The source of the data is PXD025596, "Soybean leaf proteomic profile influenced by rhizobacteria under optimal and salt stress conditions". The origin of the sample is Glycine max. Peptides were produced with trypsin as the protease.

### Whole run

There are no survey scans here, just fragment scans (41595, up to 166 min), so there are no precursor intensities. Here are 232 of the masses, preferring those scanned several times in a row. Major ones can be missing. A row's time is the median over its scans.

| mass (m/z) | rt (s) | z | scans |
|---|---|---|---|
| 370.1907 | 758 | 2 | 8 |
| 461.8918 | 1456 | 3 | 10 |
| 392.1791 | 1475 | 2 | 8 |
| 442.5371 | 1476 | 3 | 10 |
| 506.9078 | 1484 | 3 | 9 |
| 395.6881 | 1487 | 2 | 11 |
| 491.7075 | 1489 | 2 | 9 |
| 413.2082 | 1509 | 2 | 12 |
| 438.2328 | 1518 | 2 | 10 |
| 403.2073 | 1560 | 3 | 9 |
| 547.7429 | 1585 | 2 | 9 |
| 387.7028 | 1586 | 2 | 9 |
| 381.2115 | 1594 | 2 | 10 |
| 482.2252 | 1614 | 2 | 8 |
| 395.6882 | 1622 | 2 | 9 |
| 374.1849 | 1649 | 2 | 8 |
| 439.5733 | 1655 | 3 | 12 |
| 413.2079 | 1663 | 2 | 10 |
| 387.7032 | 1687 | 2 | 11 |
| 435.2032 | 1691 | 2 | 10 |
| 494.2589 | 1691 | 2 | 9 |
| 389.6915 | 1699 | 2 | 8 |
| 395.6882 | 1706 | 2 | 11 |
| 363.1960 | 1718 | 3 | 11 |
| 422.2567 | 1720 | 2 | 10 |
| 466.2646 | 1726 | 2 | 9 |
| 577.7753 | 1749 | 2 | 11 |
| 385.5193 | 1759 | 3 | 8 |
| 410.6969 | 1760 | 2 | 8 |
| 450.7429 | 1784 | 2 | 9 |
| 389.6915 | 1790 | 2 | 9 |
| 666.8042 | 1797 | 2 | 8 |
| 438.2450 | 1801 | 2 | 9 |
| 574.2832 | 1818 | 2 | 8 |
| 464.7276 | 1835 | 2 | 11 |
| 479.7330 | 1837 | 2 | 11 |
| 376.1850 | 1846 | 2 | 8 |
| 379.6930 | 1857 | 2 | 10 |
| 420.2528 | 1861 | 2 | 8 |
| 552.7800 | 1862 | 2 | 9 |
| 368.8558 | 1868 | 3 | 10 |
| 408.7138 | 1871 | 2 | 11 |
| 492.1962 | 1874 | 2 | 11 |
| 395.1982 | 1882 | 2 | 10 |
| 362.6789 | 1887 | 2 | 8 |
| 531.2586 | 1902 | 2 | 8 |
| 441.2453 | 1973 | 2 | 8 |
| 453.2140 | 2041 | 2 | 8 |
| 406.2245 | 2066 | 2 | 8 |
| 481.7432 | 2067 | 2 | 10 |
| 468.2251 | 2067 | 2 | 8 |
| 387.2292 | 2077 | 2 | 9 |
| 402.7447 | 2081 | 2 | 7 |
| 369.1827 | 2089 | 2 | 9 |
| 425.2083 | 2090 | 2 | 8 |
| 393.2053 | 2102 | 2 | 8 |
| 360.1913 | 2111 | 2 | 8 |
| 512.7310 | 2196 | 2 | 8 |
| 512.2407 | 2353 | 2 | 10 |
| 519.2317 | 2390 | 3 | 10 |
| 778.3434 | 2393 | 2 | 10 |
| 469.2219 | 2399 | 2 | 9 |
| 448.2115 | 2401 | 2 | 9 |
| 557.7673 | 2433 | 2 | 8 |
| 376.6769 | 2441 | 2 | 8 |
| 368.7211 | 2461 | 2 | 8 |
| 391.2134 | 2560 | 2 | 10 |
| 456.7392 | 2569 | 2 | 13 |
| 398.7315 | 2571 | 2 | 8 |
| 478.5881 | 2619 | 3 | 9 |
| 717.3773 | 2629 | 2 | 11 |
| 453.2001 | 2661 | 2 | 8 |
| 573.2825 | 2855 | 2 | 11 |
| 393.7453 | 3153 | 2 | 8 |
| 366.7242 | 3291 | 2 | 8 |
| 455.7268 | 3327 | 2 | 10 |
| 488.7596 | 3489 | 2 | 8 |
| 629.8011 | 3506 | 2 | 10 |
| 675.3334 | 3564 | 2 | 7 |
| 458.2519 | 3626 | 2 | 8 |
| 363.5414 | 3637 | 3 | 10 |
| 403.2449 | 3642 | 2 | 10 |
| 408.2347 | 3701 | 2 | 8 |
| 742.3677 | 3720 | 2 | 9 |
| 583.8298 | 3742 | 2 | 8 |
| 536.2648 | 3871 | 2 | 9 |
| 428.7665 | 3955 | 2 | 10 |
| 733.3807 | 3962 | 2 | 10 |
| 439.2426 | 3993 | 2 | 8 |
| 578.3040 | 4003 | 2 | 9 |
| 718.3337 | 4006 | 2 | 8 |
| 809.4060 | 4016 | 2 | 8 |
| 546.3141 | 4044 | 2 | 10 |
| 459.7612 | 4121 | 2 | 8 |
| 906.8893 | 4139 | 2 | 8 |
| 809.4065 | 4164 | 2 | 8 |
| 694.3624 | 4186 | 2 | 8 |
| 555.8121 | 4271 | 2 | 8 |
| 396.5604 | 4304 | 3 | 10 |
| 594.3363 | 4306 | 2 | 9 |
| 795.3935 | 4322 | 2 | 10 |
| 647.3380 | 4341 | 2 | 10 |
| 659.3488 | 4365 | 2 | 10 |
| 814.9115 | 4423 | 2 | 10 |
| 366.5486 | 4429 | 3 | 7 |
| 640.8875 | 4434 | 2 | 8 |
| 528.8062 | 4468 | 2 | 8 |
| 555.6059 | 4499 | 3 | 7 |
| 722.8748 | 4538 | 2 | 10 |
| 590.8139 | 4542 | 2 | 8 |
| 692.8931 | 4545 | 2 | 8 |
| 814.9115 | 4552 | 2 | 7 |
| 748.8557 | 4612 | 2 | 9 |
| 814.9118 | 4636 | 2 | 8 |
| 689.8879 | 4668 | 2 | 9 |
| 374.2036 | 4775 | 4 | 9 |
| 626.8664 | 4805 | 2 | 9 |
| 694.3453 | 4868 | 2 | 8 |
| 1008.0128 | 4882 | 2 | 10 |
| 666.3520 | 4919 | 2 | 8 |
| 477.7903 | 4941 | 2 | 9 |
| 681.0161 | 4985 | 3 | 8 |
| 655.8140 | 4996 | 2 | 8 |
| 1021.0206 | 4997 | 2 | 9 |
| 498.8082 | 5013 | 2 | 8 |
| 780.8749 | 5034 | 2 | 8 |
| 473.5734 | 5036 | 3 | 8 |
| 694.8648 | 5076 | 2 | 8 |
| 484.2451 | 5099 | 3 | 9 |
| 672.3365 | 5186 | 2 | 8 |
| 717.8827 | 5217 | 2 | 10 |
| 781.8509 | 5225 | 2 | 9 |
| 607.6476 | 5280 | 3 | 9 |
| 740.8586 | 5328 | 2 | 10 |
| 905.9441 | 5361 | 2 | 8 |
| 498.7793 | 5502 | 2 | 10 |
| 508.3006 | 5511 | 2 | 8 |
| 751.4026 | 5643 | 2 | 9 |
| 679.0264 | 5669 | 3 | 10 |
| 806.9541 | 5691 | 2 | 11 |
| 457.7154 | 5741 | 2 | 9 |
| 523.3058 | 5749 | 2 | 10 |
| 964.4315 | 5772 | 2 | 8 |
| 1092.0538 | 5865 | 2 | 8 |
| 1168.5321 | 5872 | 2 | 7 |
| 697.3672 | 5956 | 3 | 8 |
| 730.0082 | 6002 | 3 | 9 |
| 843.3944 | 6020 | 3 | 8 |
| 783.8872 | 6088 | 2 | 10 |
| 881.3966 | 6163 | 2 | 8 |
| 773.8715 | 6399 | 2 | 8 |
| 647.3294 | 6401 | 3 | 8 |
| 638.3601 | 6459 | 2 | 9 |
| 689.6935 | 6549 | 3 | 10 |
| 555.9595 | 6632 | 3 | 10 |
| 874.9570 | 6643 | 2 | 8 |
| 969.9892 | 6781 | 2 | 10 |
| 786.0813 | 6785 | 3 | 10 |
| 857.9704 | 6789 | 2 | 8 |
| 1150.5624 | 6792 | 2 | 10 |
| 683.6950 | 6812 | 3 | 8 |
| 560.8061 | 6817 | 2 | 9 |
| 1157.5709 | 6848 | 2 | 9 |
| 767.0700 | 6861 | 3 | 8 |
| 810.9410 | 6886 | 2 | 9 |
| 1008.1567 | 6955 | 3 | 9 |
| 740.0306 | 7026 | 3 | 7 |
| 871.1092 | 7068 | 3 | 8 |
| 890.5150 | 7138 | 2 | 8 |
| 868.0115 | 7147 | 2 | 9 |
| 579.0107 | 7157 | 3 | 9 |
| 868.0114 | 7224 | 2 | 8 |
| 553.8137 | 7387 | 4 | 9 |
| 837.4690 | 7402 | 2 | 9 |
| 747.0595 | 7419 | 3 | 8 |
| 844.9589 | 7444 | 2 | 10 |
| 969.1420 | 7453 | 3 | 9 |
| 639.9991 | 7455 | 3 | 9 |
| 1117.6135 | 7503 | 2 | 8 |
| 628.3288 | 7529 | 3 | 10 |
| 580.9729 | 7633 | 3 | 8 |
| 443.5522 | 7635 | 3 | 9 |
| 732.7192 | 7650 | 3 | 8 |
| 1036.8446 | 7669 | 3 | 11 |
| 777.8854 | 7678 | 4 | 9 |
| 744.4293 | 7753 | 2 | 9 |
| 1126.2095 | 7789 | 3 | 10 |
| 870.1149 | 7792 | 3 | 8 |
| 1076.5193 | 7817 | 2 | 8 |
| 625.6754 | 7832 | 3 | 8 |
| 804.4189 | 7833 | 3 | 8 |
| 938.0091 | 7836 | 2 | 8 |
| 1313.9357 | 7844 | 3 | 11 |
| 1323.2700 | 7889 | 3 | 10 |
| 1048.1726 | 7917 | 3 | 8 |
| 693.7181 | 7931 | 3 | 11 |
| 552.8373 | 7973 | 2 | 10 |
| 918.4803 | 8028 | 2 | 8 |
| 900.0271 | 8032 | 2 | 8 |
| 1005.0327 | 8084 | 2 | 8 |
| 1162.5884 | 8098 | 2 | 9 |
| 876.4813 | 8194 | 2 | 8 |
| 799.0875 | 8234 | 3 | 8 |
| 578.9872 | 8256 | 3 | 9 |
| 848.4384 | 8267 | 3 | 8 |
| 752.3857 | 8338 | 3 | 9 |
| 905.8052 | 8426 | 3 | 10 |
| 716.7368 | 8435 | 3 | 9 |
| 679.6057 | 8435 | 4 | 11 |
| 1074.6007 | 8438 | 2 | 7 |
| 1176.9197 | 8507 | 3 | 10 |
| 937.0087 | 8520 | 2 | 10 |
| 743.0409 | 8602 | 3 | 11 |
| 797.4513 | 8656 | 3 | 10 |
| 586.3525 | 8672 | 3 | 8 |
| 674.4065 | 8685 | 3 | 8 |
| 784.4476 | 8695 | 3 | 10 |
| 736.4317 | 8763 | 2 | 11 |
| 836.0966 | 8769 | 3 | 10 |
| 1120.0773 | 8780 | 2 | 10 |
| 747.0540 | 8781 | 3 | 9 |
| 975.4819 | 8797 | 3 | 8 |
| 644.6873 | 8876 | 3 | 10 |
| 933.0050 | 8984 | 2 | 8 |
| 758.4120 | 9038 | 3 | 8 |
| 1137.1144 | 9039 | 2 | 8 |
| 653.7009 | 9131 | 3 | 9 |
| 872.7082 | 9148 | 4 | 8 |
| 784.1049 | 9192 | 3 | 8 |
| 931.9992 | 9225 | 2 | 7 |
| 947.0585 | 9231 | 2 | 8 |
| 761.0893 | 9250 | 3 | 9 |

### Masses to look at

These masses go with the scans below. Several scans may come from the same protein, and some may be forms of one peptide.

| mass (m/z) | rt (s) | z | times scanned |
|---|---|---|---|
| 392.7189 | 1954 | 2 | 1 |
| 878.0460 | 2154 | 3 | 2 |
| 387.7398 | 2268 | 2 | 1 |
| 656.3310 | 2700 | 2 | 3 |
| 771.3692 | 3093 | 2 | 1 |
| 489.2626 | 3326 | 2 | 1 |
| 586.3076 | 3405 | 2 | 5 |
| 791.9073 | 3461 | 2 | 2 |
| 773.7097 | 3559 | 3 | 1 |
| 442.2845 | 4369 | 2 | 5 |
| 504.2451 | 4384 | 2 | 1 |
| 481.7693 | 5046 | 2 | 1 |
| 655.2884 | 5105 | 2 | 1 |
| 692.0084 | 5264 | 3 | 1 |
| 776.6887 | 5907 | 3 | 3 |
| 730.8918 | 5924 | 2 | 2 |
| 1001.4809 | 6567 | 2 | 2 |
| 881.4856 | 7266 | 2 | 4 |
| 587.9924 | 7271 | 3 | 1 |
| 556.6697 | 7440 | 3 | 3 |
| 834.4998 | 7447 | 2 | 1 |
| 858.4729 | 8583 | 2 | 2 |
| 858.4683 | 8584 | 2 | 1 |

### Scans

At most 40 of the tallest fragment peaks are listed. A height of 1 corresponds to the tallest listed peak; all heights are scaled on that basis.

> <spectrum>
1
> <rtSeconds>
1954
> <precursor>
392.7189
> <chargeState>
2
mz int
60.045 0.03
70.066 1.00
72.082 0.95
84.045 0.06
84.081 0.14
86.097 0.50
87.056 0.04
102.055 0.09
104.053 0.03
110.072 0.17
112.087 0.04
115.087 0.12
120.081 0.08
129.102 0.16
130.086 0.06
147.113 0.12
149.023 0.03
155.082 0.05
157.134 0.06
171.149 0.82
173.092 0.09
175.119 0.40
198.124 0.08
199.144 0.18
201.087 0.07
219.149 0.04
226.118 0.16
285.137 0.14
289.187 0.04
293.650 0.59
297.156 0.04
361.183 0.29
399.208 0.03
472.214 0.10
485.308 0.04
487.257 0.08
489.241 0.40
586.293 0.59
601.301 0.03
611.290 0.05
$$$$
Peak assignments:
imm. P: 70.066
imm. V: 72.082
a2: 171.149
y5: 586.293
y5++: 293.650
y4: 489.241
y1: 175.119
y3: 361.183
b2: 199.144
internal PQ: 226.118
y5-NH3++: 285.137
y4-NH3: 472.214
internal PQ-CO: 198.124
imm. Q-NH3: 84.045
internal PQA: 297.156
imm. R-NH3: 112.087
Possible sequences:
1) VVPQADR - fairly high
Source protein: Uncharacterized protein (LOC100500567, C6T249)

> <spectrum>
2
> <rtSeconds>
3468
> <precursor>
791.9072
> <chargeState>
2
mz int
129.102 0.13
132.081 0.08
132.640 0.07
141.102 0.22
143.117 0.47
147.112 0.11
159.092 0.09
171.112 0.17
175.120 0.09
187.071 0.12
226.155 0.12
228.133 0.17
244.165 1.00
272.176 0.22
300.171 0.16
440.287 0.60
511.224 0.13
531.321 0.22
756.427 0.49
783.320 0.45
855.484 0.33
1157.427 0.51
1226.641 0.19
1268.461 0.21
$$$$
Peak assignments:
y2: 244.165
y4: 440.287
y7: 756.427
a2: 143.117
y8: 855.484
y12: 1226.641
b2: 171.112
b3: 228.133
y1-H2O: 129.102
b6-NH3: 511.224
internal GE: 187.071
y2-H2O: 226.155
y1: 147.112
Possible sequences:
1) AVGEGNEAVNTTPVPK - high
Source protein: RCC1-like domain-containing protein (LOC100802977, I1K7L1)

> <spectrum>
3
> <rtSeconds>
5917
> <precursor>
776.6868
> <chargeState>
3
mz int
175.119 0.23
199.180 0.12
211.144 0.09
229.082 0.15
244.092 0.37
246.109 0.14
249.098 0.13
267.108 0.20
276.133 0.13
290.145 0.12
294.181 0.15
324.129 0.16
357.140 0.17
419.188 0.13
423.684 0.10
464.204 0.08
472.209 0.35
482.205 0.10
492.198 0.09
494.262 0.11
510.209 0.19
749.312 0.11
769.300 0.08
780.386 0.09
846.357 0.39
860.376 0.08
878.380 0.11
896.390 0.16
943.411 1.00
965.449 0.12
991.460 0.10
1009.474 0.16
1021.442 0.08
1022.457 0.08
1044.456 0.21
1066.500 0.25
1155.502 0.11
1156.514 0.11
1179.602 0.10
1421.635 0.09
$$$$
Peak assignments:
y8: 943.411
y7: 846.357
y8++: 472.209
y1: 175.119
y9: 1044.456
b2: 267.108
b4: 510.209
b9: 1009.474
b3: 324.129
b8: 896.390
internal FQ: 276.133
b2-H2O: 249.098
y3: 419.188
y2: 290.145
y6: 749.312
b8-H2O: 878.380
b9-H2O: 991.460
y7++: 423.684
b4-H2O: 492.198
Possible sequences:
1) EHGWPTSTLFQTPPTNDEDR - high
Source protein: Haloacid dehalogenase-like hydrolase domain-containing protein (LOC100810469, I1KSZ7)

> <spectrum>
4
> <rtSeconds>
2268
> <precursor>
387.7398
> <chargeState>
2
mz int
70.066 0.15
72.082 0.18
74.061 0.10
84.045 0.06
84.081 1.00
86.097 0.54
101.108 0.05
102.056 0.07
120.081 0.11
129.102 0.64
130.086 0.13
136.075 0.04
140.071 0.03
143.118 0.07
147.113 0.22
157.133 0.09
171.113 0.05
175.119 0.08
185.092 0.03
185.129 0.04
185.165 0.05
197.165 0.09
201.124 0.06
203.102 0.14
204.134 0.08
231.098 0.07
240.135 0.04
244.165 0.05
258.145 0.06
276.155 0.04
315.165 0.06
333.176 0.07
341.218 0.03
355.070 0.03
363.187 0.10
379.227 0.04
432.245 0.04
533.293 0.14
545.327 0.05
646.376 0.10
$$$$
Peak assignments:
imm. K-NH3: 84.081
y1-H2O: 129.102
imm. L/I: 86.097
y1: 147.113
y5: 533.293
y1-NH3: 130.086
y3: 363.187
y6: 646.376
imm. E: 102.056
imm. E-H2O: 84.045
y2-H2O: 258.145
a1: 101.108
y2: 276.155
prec-NH3++: 379.227
Possible sequences:
1) KLGISEK - medium
2) KIGLSEK - very low
The I/L forms fit the peaks equally well.
Source protein: Haloacid dehalogenase-like hydrolase domain-containing protein (LOC100810469, I1KSZ7)

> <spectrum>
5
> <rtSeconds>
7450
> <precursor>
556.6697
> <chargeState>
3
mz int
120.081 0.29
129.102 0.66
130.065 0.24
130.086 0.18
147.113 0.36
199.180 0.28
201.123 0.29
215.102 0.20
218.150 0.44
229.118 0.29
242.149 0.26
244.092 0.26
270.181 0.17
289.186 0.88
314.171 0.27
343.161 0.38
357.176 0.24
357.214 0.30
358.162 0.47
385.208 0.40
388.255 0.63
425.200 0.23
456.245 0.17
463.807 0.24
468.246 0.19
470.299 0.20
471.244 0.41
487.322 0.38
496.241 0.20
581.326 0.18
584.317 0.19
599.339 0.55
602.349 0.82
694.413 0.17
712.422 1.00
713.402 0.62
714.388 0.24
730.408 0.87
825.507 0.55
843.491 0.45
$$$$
Peak assignments:
b6: 712.422
y3: 289.186
y7: 730.408
y6: 602.349
y1-H2O: 129.102
y4: 388.255
b5: 599.339
b7: 825.507
internal DLE: 358.162
y8: 843.491
y2: 218.150
internal DLEL: 471.244
internal DVVA: 385.208
internal QDV: 343.161
y5: 487.322
y1: 147.113
b3: 357.214
y2-NH3: 201.123
internal DL: 229.118
internal DVV: 314.171
internal LQ: 242.149
internal QD: 244.092
internal LQD: 357.176
b4: 470.299
internal DV: 215.102
b5-H2O: 581.326
y1-NH3: 130.086
internal VVA: 270.181
internal LQDV: 456.245
b6-H2O: 694.413
Possible sequences:
1) LKDLELLLQDVVAAK - high
Source protein: Haloacid dehalogenase-like hydrolase domain-containing protein (LOC100810469, I1KSZ7)

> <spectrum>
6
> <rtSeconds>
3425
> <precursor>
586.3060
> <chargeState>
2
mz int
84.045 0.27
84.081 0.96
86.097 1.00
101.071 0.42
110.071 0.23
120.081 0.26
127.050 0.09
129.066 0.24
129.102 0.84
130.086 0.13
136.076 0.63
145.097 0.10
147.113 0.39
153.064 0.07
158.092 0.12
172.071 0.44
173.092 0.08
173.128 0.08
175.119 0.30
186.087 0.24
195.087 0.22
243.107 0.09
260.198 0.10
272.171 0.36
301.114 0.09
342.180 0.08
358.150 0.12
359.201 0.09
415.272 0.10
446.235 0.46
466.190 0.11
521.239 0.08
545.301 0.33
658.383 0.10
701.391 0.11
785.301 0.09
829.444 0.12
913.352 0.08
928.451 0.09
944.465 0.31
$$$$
Peak assignments:
imm. L/I: 86.097
y4: 446.235
a2: 101.071
y5: 545.301
y9: 944.465
y1: 175.119
b2: 129.066
y1-NH3: 158.092
y8: 829.444
y6: 658.383
y3: 359.201
y3-NH3: 342.180
Possible sequences:
1) GAVDGNLVSPSR - high
Source protein: RCC1-like domain-containing protein (LOC100802977, I1K7L1)

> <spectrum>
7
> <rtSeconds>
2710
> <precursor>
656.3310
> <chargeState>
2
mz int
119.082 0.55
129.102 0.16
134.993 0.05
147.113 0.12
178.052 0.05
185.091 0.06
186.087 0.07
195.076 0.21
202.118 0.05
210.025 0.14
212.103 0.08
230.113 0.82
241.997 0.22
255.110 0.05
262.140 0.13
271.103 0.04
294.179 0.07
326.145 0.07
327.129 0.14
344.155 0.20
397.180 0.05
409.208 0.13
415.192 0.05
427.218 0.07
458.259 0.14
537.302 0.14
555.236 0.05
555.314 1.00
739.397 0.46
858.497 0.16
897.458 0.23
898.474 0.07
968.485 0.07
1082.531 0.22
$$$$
Peak assignments:
y5: 555.314
b2: 230.113
y7: 739.397
y9: 897.458
b3: 344.155
y1-H2O: 129.102
b3-NH3: 327.129
y4: 458.259
y5-H2O: 537.302
y2: 262.140
internal PPVD: 409.208
y1: 147.113
b2-H2O: 212.103
b3-H2O: 326.145
internal NA: 186.087
internal PPV: 294.179
internal PS: 185.091
b4: 415.192
a2: 202.118
b4-H2O: 397.180
Possible sequences:
1) TQNASAPSPPVDK - high
Source protein: Protein SPIRAL1-like 1 (GLYMA_19G032000, A0A0R0ER52)

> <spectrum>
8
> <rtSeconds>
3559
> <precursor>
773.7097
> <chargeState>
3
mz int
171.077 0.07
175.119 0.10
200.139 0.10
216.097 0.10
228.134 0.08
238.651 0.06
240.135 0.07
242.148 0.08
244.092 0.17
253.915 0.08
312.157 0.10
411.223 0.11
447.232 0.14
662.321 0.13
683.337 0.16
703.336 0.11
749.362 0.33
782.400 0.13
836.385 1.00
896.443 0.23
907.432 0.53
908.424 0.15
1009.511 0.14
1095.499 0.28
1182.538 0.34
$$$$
Peak assignments:
y8: 836.385
y9: 907.432
y12: 1182.538
y7: 749.362
y11: 1095.499
b8: 896.443
b2: 244.092
b6: 683.337
y4: 447.232
b9: 1009.511
b7: 782.400
y6: 662.321
y14-H2O++: 703.336
internal PDVV: 411.223
internal NL-CO: 200.139
y1: 175.119
internal PDV: 312.157
a2: 216.097
internal LQ: 242.148
internal NL: 228.134
Possible sequences:
1) DQKPDVVNLQSSTASSSQSNAR - high
Source protein: Uncharacterized protein (LOC100799569, I1K5K8)

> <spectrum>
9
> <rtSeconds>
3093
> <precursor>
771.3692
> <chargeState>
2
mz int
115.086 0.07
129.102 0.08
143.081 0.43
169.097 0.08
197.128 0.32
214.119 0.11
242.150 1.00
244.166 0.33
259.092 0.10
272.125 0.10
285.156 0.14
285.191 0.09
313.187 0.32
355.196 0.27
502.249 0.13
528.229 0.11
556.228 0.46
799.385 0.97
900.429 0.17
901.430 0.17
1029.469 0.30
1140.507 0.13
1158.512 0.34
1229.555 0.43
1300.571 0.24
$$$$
Peak assignments:
b3: 242.150
y7: 799.385
b2: 143.081
y11: 1229.555
y10: 1158.512
y2: 244.166
b4: 313.187
y9: 1029.469
y3-H2O: 355.196
y12: 1300.571
y8 iso1: 901.430
y8: 900.429
y10-H2O: 1140.507
y4: 502.249
internal AAE: 272.125
internal EE: 259.092
a4: 285.191
internal PA: 169.097
y1-H2O: 129.102
a2: 115.086
Possible sequences:
1) AAVAAEETPAEEEPK - high
Source protein: a variant or close relative of Uncharacterized protein (LOC100799569, I1K5K8)

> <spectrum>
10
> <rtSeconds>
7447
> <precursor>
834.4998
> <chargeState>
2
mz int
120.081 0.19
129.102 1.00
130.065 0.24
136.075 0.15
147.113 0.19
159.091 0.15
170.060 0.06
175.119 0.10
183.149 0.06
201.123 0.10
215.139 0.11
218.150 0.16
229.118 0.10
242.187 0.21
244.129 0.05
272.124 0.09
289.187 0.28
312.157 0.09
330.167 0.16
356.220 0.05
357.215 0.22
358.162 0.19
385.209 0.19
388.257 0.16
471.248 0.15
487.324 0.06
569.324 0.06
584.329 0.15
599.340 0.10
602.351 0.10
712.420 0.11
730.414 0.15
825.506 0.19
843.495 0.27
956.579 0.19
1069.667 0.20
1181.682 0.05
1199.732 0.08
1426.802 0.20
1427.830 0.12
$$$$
Same neutral mass as scan 5, in a different charge state and at about the same time. Recurring here: scan 5's y1, y2, y3, y4, y5, y6, y7 and y8.
Peak assignments:
y1-H2O: 129.102
y3: 289.187
y8: 843.495
b3: 357.215
b2: 242.187
y13: 1426.802
y10: 1069.667
b7: 825.506
internal DLE: 358.162
y1: 147.113
internal DVVA: 385.209
y9: 956.579
y4: 388.257
y2: 218.150
internal DLEL: 471.248
y7: 730.414
b6: 712.420
y6: 602.351
internal DL: 229.118
b5: 599.340
y2-NH3: 201.123
y5: 487.324
internal KD: 244.129
b10: 1181.682
internal LEL: 356.220
Possible sequences:
1) LKDLELLLQDVVAAK - high
Source protein: Haloacid dehalogenase-like hydrolase domain-containing protein (LOC100810469, I1KSZ7)

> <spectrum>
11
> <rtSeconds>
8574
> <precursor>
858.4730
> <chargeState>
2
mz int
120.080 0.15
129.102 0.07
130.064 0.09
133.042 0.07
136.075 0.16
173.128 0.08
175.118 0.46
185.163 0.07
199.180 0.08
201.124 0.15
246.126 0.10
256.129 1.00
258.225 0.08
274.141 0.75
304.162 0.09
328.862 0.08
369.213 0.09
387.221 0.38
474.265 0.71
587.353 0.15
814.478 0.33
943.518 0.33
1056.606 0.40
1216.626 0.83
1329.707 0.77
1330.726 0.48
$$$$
Peak assignments:
b3-H2O: 256.129
y10: 1216.626
y11: 1329.707
b3: 274.141
y4: 474.265
y1: 175.118
y9: 1056.606
b4: 387.221
y7: 814.478
y8: 943.518
y5: 587.353
y2: 304.162
b4-H2O: 369.213
imm. C(cam): 133.042
Possible sequences:
1) SSVILC(cam)LENLIGIER - high
Source protein: Haloacid dehalogenase-like hydrolase domain-containing protein (LOC100810469, I1KSZ7)

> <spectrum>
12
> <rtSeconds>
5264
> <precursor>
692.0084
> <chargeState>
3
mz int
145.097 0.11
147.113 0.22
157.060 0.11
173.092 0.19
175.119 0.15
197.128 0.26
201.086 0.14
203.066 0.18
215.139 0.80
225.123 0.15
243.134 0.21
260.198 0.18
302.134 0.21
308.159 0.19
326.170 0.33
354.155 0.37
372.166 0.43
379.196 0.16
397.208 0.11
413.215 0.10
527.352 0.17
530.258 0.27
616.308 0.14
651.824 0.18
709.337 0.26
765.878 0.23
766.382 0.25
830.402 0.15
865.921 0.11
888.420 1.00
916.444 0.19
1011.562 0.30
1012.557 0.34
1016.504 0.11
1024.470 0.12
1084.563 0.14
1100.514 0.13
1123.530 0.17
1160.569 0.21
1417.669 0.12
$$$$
Peak assignments:
y7: 888.420
a2: 215.139
b3-H2O: 326.170
y4: 530.258
y13++: 709.337
y14++ iso1: 766.382
y14++: 765.878
internal TAE: 302.134
b2: 243.134
y10: 1160.569
internal TA: 173.092
y17++: 916.444
y12++: 651.824
y1: 175.119
y15++: 830.402
b2-H2O: 225.123
y11++: 616.308
internal AE: 201.086
y13: 1417.669
y16++: 865.921
b4-H2O: 397.208
internal TA-CO: 145.097
Possible sequences:
1) ELTAELDAAGSKPFNPEER - high
Source protein: Carbonic anhydrase (LOC100810496, I1J593)

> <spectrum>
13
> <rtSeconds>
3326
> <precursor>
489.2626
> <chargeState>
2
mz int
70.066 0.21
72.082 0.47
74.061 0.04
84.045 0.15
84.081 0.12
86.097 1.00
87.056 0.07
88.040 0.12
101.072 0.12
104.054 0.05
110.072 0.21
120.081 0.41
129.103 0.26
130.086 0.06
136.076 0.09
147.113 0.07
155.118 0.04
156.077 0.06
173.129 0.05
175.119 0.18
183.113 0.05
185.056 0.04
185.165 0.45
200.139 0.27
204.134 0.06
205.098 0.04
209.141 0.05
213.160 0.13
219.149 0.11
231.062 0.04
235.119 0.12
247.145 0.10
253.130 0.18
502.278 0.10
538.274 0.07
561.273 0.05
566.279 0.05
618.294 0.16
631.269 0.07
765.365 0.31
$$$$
Peak assignments:
imm. L/I: 86.097
imm. V: 72.082
a2: 185.165
imm. F: 120.081
y7: 765.365
y1: 175.119
y6: 618.294
b2: 213.160
internal VF-CO: 219.149
internal VF: 247.145
imm. N: 87.056
y5: 561.273
internal FG: 205.098
Possible sequences:
1) LVFGSNANR - high
Source protein: Uncharacterized protein (LOC100799569, I1K5K8)

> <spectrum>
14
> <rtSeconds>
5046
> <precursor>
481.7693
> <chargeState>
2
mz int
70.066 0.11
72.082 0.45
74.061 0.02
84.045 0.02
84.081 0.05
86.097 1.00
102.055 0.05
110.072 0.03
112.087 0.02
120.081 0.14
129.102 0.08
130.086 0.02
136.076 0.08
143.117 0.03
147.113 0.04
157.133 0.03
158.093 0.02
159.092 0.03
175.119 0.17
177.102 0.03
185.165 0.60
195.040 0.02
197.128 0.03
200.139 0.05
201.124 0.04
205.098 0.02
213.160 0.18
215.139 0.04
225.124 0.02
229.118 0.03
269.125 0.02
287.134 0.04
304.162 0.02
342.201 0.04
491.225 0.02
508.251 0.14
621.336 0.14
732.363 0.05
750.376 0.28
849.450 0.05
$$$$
Peak assignments:
imm. L/I: 86.097
a2: 185.165
imm. V: 72.082
y6: 750.376
b2: 213.160
y1: 175.119
y4: 508.251
imm. F: 120.081
y5: 621.336
y7: 849.450
y6-H2O: 732.363
imm. E: 102.055
internal VE-CO: 201.124
b3: 342.201
y2-NH3: 287.134
internal VE: 229.118
internal GF-CO: 177.102
imm. R-NH3: 112.087
imm. E-H2O: 84.045
y4-NH3: 491.225
y2: 304.162
internal GF: 205.098
y1-NH3: 158.093
Possible sequences:
1) LVELGFER - high
Source protein: DNA damage-inducible protein 1 (GLYMA_18G072500, K7MQF1)

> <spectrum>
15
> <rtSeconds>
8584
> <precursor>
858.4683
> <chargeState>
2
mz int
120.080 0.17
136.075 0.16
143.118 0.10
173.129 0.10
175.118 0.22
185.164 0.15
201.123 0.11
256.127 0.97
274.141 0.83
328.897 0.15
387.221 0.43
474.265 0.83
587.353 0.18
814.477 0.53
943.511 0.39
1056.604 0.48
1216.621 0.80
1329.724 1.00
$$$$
Same precursor as scan 11 and at about the same time. The peaks in common include scan 11's y1, y4, y5, y7, y8, y9, y10 and y11.
Peak assignments:
y11: 1329.724
b3-H2O: 256.127
b3: 274.141
y4: 474.265
y10: 1216.621
y7: 814.477
y9: 1056.604
b4: 387.221
y8: 943.511
y1: 175.118
y5: 587.353
Possible sequences:
1) SSVILC(cam)LENLIGIER - high
Source protein: Haloacid dehalogenase-like hydrolase domain-containing protein (LOC100810469, I1KSZ7)

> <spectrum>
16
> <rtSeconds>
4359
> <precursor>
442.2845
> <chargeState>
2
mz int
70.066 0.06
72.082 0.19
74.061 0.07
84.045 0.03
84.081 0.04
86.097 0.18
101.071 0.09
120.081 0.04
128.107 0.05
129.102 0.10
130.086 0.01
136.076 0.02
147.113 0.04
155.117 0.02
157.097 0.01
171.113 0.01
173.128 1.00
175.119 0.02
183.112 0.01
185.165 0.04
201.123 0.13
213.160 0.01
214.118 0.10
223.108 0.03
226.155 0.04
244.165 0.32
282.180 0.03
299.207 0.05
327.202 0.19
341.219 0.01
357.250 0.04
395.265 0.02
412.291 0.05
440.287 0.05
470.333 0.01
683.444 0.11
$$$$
Peak assignments:
a2: 173.128
y2: 244.165
imm. V: 72.082
internal GGVL: 327.202
imm. L/I: 86.097
b2: 201.123
y7: 683.444
internal VGG: 214.118
y1-H2O: 129.102
a1: 74.061
imm. P: 70.066
y1: 147.113
y3: 357.250
y2-H2O: 226.155
imm. K-NH3: 84.081
internal VL-CO: 185.165
y1-NH3: 130.086
internal VL: 213.160
internal VG: 157.097
y4: 470.333
b2-H2O: 183.112
Possible sequences:
1) TVGGVLLPK - high
Source protein: Uncharacterized protein (LOC100500567, C6T249)

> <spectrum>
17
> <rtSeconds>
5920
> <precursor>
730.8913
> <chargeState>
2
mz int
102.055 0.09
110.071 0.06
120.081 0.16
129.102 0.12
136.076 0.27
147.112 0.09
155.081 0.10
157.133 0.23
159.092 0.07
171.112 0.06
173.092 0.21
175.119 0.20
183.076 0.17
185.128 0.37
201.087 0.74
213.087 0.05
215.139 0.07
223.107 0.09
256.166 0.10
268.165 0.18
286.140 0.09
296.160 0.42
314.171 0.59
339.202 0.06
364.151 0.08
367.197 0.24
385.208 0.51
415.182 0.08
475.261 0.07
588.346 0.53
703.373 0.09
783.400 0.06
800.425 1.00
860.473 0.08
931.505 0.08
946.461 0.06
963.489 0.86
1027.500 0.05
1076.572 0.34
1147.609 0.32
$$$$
Peak assignments:
y7: 800.425
y8: 963.489
b2: 201.087
b3: 314.171
y5: 588.346
b4: 385.208
b3-H2O: 296.160
internal AI: 185.128
y9: 1076.572
y10: 1147.609
imm. Y: 136.076
b4-H2O: 367.197
internal AI-CO: 157.133
a2: 173.092
y1: 175.119
b2-H2O: 183.076
internal AIA: 256.166
a1: 102.055
y6: 703.373
y4: 475.261
y7-NH3: 783.400
y8-NH3: 946.461
internal PD: 213.087
Possible sequences:
1) EAIAIYPDLSNVR - high
Source protein: Haloacid dehalogenase-like hydrolase domain-containing protein (LOC100810469, I1KSZ7)
Looks chimeric with: LGDEIAGLTLEEAK (2+, m/z 729.88): y1 147.112, b2 171.112, b3 286.140, b4 415.182, y8 860.473, y9 931.505

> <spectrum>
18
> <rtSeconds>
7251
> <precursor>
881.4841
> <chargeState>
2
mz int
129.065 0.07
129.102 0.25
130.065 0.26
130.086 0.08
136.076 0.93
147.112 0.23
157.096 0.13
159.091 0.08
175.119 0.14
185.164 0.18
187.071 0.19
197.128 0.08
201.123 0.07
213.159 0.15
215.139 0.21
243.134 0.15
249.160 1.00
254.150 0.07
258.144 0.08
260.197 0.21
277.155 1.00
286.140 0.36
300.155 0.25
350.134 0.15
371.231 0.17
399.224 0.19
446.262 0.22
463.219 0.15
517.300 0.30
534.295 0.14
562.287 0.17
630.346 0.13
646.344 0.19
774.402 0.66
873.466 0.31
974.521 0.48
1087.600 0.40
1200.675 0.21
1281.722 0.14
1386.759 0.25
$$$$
Peak assignments:
a2: 249.160
b2: 277.155
imm. Y: 136.076
y8: 774.402
y10: 974.521
y11: 1087.600
internal VGE: 286.140
y9: 873.466
y5: 517.300
y1-H2O: 129.102
internal GEI: 300.155
y14: 1386.759
y1: 147.112
y4: 446.262
y2: 260.197
internal LT: 215.139
y12: 1200.675
internal GE: 187.071
y6: 646.344
internal LVGE: 399.224
internal LV-CO: 185.164
y3-H2O: 371.231
b5: 562.287
internal EI: 243.134
internal LV: 213.159
a5: 534.295
internal VG: 157.096
internal TVG: 258.144
internal LT-H2O: 197.128
y1-NH3: 130.086
internal TV: 201.123
internal GA: 129.065
Possible sequences:
1) YLVGEILTVGAEAGELK - high
Source protein: Uncharacterized protein (LOC100500567, C6T249)

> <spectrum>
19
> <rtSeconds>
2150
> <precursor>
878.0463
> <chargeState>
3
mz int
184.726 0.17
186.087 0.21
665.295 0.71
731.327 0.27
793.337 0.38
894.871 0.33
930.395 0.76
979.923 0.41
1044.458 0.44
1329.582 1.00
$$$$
Peak assignments:
y10: 930.395
y22++: 979.923
y9: 793.337
y20++: 894.871
internal GQ: 186.087
Possible sequences:
1) EASGSGGQVASGSNNPSTGGHSSGGASGDR - low
Source protein: DNA damage-inducible protein 1 (GLYMA_18G072500, K7MQF1), if the peptide is right

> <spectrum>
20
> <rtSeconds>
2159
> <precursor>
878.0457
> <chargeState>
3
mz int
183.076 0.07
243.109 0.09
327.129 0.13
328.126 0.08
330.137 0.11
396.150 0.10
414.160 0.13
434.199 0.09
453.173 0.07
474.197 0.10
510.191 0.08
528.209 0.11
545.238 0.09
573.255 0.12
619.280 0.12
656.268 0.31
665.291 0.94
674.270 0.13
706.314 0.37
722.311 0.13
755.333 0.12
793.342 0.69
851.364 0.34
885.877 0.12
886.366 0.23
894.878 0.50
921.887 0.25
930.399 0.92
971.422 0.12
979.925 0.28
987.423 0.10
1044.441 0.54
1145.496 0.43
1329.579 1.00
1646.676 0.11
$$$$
Peak assignments:
y15: 1329.579
y15++: 665.291
y10: 930.399
y9: 793.342
y12: 1044.441
y20++: 894.878
y13: 1145.496
y8: 706.314
y19++: 851.364
b8-H2O: 656.268
y22++: 979.925
y21-NH3++: 921.887
y20-NH3++: 886.366
y16++: 722.311
b8: 674.270
b4-H2O: 327.129
b5-H2O: 414.160
y7: 619.280
y20-H2O++: 885.877
b9-H2O: 755.333
b12-NH3: 971.422
y13++: 573.255
b7-H2O: 528.209
y3-NH3: 330.137
y11: 987.423
y4: 434.199
internal GGQ: 243.109
y6-NH3: 545.238
b2-H2O: 183.076
Possible sequences:
1) EASGSGGQVASGSNNPSTGGHSSGGASGDR - fairly high
Source protein: DNA damage-inducible protein 1 (GLYMA_18G072500, K7MQF1)

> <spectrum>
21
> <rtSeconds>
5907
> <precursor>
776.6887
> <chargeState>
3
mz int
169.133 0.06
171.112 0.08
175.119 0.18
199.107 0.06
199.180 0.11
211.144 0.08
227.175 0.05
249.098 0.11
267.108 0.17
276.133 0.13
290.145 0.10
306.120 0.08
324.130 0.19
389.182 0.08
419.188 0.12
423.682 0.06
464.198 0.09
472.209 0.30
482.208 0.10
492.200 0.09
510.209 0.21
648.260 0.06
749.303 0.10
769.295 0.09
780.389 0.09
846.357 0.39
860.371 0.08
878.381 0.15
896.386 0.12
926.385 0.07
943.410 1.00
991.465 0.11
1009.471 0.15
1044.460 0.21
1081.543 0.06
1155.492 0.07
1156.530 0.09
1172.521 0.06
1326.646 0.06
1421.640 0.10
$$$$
Same precursor as scan 3 and at about the same time. Recurring here: scan 3's y2, y3, y6, y7, y7++, y8, y8++ and y9.
Peak assignments:
y8: 943.410
y7: 846.357
y8++: 472.209
y9: 1044.460
b4: 510.209
b3: 324.130
y1: 175.119
b2: 267.108
b9: 1009.471
b8-H2O: 878.381
internal FQ: 276.133
y3: 419.188
b8: 896.386
b9-H2O: 991.465
b2-H2O: 249.098
y2: 290.145
y6: 749.303
b10: 1156.530
b4-H2O: 492.200
internal PT-CO: 171.112
b3-H2O: 306.120
y8-NH3: 926.385
y10-NH3: 1155.492
y7++: 423.682
internal PT: 199.107
y5: 648.260
y10: 1172.521
Possible sequences:
1) EHGWPTSTLFQTPPTNDEDR - high
Source protein: Haloacid dehalogenase-like hydrolase domain-containing protein (LOC100810469, I1KSZ7)

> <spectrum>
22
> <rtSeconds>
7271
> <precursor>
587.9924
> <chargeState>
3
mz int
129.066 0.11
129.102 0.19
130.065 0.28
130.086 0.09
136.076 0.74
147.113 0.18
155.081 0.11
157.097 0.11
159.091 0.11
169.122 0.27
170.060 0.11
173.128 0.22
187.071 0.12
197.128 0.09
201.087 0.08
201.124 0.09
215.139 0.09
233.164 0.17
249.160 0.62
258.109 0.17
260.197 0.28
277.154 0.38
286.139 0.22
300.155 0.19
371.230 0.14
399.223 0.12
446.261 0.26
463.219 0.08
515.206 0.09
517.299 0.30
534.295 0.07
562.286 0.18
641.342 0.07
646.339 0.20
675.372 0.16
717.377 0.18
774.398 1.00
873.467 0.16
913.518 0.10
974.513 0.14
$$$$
The same neutral mass as scan 18, at another charge and at about the same time. Shared peaks include scan 18's y1, y2, y4, y5, y6, y8, y9 and y10.
Peak assignments:
y8: 774.398
imm. Y: 136.076
a2: 249.160
b2: 277.154
y5: 517.299
y2: 260.197
y4: 446.261
internal TV-CO: 173.128
internal VGE: 286.139
y6: 646.339
internal GEI: 300.155
y1-H2O: 129.102
b5: 562.286
y7: 717.377
y1: 147.113
internal GAE: 258.109
b6: 675.372
y9: 873.467
y3-H2O: 371.230
y10: 974.513
internal GE: 187.071
internal LVGE: 399.223
internal VG: 157.097
internal GA: 129.066
internal LT-H2O: 197.128
internal LT: 215.139
internal TV: 201.124
y1-NH3: 130.086
internal AE: 201.087
a5: 534.295
Possible sequences:
1) YLVGEILTVGAEAGELK - high
Source protein: Uncharacterized protein (LOC100500567, C6T249)

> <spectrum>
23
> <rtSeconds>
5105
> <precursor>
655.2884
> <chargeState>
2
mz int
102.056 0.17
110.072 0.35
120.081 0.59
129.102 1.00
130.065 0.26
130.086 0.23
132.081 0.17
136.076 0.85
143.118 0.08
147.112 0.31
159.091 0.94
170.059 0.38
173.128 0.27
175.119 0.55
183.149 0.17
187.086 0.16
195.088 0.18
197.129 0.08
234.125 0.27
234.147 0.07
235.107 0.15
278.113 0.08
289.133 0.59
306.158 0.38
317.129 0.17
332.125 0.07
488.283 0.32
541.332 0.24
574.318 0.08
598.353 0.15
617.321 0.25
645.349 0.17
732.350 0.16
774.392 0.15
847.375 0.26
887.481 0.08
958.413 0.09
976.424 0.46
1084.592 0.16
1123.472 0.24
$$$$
Peak assignments:
imm. W: 159.091
imm. F: 120.081
y1: 175.119
y8: 976.424
a2: 306.158
y4: 488.283
y7: 847.375
y5: 617.321
y9: 1123.472
imm. E: 102.056
y6: 732.350
y8-H2O: 958.413
Possible sequences:
1) WFEDDEALER - high
Source protein: Zeaxanthin epoxidase, chloroplastic (GLYMA_17G174500, I1MVX7)

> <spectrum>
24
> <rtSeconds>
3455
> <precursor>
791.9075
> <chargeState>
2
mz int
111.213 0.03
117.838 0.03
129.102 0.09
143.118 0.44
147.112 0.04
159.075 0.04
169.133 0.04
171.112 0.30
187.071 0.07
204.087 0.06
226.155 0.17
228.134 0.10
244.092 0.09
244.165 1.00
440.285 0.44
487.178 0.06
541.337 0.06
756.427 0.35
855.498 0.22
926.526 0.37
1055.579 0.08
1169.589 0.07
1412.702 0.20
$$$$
Same precursor as scan 2 and at about the same time. Recurring here: that scan's b2, b3, y1, y2, y4, y7 and y8.
Peak assignments:
y2: 244.165
a2: 143.118
y4: 440.285
y9: 926.526
y7: 756.427
b2: 171.112
y8: 855.498
y14: 1412.702
y2-H2O: 226.155
b3: 228.134
y1-H2O: 129.102
internal NE: 244.092
y10: 1055.579
internal GE: 187.071
y5: 541.337
y1: 147.112
internal GE-CO: 159.075
Possible sequences:
1) AVGEGNEAVNTTPVPK - high
Source protein: RCC1-like domain-containing protein (LOC100802977, I1K7L1)

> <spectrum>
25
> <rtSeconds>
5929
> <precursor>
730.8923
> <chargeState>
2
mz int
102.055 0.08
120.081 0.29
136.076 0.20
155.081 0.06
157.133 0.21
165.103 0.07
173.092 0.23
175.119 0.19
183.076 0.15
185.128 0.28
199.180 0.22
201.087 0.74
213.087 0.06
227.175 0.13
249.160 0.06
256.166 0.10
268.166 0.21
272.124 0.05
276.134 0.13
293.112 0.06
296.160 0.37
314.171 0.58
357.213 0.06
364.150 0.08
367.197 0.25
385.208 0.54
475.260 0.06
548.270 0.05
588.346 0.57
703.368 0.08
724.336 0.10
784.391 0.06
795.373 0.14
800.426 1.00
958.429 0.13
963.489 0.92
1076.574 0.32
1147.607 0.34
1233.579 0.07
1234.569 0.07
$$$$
Same precursor as scan 17 and at about the same time. Shared peaks include scan 17's y1, y4, y5, y6, y7, y8, y9 and y10.
Peak assignments:
y7: 800.426
y8: 963.489
b2: 201.087
b3: 314.171
y5: 588.346
b4: 385.208
b3-H2O: 296.160
y10: 1147.607
y9: 1076.574
internal AI: 185.128
b4-H2O: 367.197
a2: 173.092
internal AI-CO: 157.133
imm. Y: 136.076
y1: 175.119
b2-H2O: 183.076
internal AIA: 256.166
a1: 102.055
y6: 703.368
a4: 357.213
y4: 475.260
internal PD: 213.087
Possible sequences:
1) EAIAIYPDLSNVR - high
Source protein: Haloacid dehalogenase-like hydrolase domain-containing protein (LOC100810469, I1KSZ7)

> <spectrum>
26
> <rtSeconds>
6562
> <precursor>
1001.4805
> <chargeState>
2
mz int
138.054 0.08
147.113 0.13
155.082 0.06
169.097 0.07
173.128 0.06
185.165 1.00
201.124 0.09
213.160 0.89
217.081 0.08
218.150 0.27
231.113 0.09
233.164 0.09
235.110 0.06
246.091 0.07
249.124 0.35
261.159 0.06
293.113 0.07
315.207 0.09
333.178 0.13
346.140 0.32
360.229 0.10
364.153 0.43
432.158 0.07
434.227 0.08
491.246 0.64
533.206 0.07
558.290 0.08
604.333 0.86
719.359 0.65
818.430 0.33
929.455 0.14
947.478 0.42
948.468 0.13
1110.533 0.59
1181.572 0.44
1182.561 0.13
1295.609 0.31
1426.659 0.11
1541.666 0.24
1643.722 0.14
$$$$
Peak assignments:
a2: 185.165
b2: 213.160
y6: 604.333
y7: 719.359
y5: 491.246
y10: 1110.533
y11: 1181.572
internal FTD: 364.153
y9: 947.478
internal FT: 249.124
y8: 818.430
internal FTD-H2O: 346.140
y12: 1295.609
y2: 218.150
y14: 1541.666
y9-H2O: 929.455
y1: 147.113
y3: 333.178
y13: 1426.659
b3: 360.229
internal LF-CO: 233.164
internal FT-H2O: 231.113
y2-NH3: 201.124
b5-H2O: 558.290
y4: 434.227
internal TD: 217.081
internal DMNA: 432.158
internal YE: 293.113
internal MN: 246.091
internal LF: 261.159
internal AY: 235.110
Possible sequences:
1) VLFTDMNAYEVDLGTDAK - high
Source protein: Uncharacterized protein (LOC100500567, C6T249)

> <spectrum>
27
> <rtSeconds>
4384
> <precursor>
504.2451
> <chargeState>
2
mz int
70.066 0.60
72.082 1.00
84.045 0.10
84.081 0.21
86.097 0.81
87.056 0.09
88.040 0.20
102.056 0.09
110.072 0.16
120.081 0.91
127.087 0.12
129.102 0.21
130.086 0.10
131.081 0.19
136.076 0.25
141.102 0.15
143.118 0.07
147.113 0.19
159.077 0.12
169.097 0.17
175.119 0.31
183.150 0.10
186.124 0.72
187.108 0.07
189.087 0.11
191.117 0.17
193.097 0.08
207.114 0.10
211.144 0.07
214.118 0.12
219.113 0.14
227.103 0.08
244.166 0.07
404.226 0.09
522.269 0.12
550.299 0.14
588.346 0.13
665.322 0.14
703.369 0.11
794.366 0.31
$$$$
Peak assignments:
imm. V: 72.082
imm. F: 120.081
a2: 186.124
y6: 794.366
y1: 175.119
imm. D: 88.040
y5: 665.322
y4: 550.299
b2: 214.118
imm. E-H2O: 84.045
a1: 87.056
imm. E: 102.056
Possible sequences:
1) NVEDVFER - high
Source protein: SUMO-activating enzyme subunit (LOC100794304, I1M0W3)

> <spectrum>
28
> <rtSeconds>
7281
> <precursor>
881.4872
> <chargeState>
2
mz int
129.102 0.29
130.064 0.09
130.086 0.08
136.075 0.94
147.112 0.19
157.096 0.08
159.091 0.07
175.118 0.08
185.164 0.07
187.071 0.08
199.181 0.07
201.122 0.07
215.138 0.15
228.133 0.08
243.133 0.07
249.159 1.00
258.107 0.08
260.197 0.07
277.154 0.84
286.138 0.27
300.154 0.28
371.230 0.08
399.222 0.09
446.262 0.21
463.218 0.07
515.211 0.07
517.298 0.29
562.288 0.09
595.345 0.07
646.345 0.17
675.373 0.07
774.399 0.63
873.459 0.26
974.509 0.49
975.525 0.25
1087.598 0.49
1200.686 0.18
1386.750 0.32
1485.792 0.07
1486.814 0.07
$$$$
The same neutral mass as scan 22, in a different charge state and at about the same time. The peaks in common include scan 22's y1, y2, y4, y5, y6, y8, y9 and y10.
Peak assignments:
a2: 249.159
imm. Y: 136.075
b2: 277.154
y8: 774.399
y11: 1087.598
y10: 974.509
y14: 1386.750
y5: 517.298
y1-H2O: 129.102
internal GEI: 300.154
internal VGE: 286.138
y9: 873.459
y4: 446.262
y1: 147.112
y12: 1200.686
y6: 646.345
internal LT: 215.138
b5: 562.288
internal LVGE: 399.222
internal VGA: 228.133
internal GE: 187.071
y1-NH3: 130.086
internal GAE: 258.107
internal VG: 157.096
y3-H2O: 371.230
internal TV: 201.122
y2: 260.197
y15: 1485.792
internal EI: 243.133
b6: 675.373
Possible sequences:
1) YLVGEILTVGAEAGELK - high
Source protein: Uncharacterized protein (LOC100500567, C6T249)

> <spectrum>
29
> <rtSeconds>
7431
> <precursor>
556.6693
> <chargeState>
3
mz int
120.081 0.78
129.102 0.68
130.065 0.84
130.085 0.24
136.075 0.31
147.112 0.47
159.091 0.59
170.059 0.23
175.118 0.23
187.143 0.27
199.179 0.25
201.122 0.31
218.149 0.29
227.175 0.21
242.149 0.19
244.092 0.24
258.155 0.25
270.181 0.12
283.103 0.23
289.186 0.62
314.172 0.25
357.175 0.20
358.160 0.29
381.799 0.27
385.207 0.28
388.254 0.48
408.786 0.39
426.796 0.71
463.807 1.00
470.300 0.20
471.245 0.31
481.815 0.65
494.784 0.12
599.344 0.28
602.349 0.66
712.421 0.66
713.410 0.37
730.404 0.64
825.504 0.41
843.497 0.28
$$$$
The same neutral mass as scan 10, in a different charge state and at about the same time. The peaks in common include that scan's b7, y1, y2, y3, y4, y6, y7 and y8.
Peak assignments:
y1-H2O: 129.102
y6: 602.349
b6: 712.421
y7: 730.404
y3: 289.186
y4: 388.254
y1: 147.112
b7: 825.504
y2-NH3: 201.122
internal DLEL: 471.245
internal DLE: 358.160
y2: 218.149
b5: 599.344
y8: 843.497
internal DVVA: 385.207
internal DVV: 314.172
y1-NH3: 130.085
b4: 470.300
internal LQD: 357.175
internal VAA: 242.149
internal VVA: 270.181
Possible sequences:
1) LKDLELLLQDVVAAK - high
Source protein: Haloacid dehalogenase-like hydrolase domain-containing protein (LOC100810469, I1KSZ7)

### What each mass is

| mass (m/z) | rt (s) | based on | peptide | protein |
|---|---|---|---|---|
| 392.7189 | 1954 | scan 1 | VVPQADR | Uncharacterized protein (C6T249) |
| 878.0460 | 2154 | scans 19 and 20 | EASGSGGQVASGSNNPSTGGHSSGGASGDR | DNA damage-inducible protein 1 (K7MQF1) |
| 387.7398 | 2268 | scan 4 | KLGISEK (I or L uncertain) | Haloacid dehalogenase-like hydrolase domain-containing protein (I1KSZ7) |
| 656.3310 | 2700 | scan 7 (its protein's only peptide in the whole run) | TQNASAPSPPVDK | Protein SPIRAL1-like 1 (A0A0R0ER52) (rests on one peptide) |
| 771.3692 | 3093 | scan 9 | AAVAAEETPAEEEPK | a variant or close relative of Uncharacterized protein (I1K5K8) |
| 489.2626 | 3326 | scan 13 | LVFGSNANR | Uncharacterized protein (I1K5K8) |
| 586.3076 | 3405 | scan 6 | GAVDGNLVSPSR | RCC1-like domain-containing protein (I1K7L1) |
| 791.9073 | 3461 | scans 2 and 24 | AVGEGNEAVNTTPVPK | RCC1-like domain-containing protein (I1K7L1) |
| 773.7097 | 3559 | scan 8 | DQKPDVVNLQSSTASSSQSNAR | Uncharacterized protein (I1K5K8) |
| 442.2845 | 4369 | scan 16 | TVGGVLLPK | Uncharacterized protein (C6T249) |
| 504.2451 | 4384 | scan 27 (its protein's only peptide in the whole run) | NVEDVFER | SUMO-activating enzyme subunit (I1M0W3) (rests on one peptide) |
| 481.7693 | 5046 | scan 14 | LVELGFER | DNA damage-inducible protein 1 (K7MQF1) |
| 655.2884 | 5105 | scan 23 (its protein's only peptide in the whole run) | WFEDDEALER | Zeaxanthin epoxidase, chloroplastic (I1MVX7) (rests on one peptide) |
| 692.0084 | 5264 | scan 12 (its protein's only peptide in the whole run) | ELTAELDAAGSKPFNPEER | Carbonic anhydrase (I1J593) (rests on one peptide) |
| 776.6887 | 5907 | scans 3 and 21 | EHGWPTSTLFQTPPTNDEDR | Haloacid dehalogenase-like hydrolase domain-containing protein (I1KSZ7) |
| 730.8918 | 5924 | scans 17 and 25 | EAIAIYPDLSNVR | Haloacid dehalogenase-like hydrolase domain-containing protein (I1KSZ7) |
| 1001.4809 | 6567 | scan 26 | VLFTDMNAYEVDLGTDAK | Uncharacterized protein (C6T249) |
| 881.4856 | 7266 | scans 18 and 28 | YLVGEILTVGAEAGELK | Uncharacterized protein (C6T249) |
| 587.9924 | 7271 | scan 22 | YLVGEILTVGAEAGELK | Uncharacterized protein (C6T249) |
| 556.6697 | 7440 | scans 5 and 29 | LKDLELLLQDVVAAK | Haloacid dehalogenase-like hydrolase domain-containing protein (I1KSZ7) |
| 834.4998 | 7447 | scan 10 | LKDLELLLQDVVAAK | Haloacid dehalogenase-like hydrolase domain-containing protein (I1KSZ7) |
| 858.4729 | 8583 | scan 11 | SSVILC(cam)LENLIGIER | Haloacid dehalogenase-like hydrolase domain-containing protein (I1KSZ7) |
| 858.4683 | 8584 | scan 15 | SSVILC(cam)LENLIGIER | Haloacid dehalogenase-like hydrolase domain-containing protein (I1KSZ7) |

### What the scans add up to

- Scans 1, 16, 18, 22, 26 and 28: 4 peptides of Uncharacterized protein (LOC100500567, C6T249). These scans cover residues 48-54, 66-74, 82-98 and 103-120 of its 134 residues.
- Scans 2, 6 and 24: 2 peptides of RCC1-like domain-containing protein (LOC100802977, I1K7L1). These scans cover residues 40-51 and 421-436 of its 543 residues.
- Scans 3, 4, 5, 10, 11, 15, 17, 21, 25 and 29: 5 peptides of Haloacid dehalogenase-like hydrolase domain-containing protein (LOC100810469, I1KSZ7). These scans cover residues 138-157, 210-224, 253-259 and 296-323 of its 323 residues.
- Scans 8, 9 and 13: 3 peptides of Uncharacterized protein (LOC100799569, I1K5K8) or of its close relatives.
- Scans 14 and 20: 2 peptides of DNA damage-inducible protein 1 (GLYMA_18G072500, K7MQF1). These scans cover residues 337-366 and 379-386 of its 410 residues. Scan 19 may belong here too.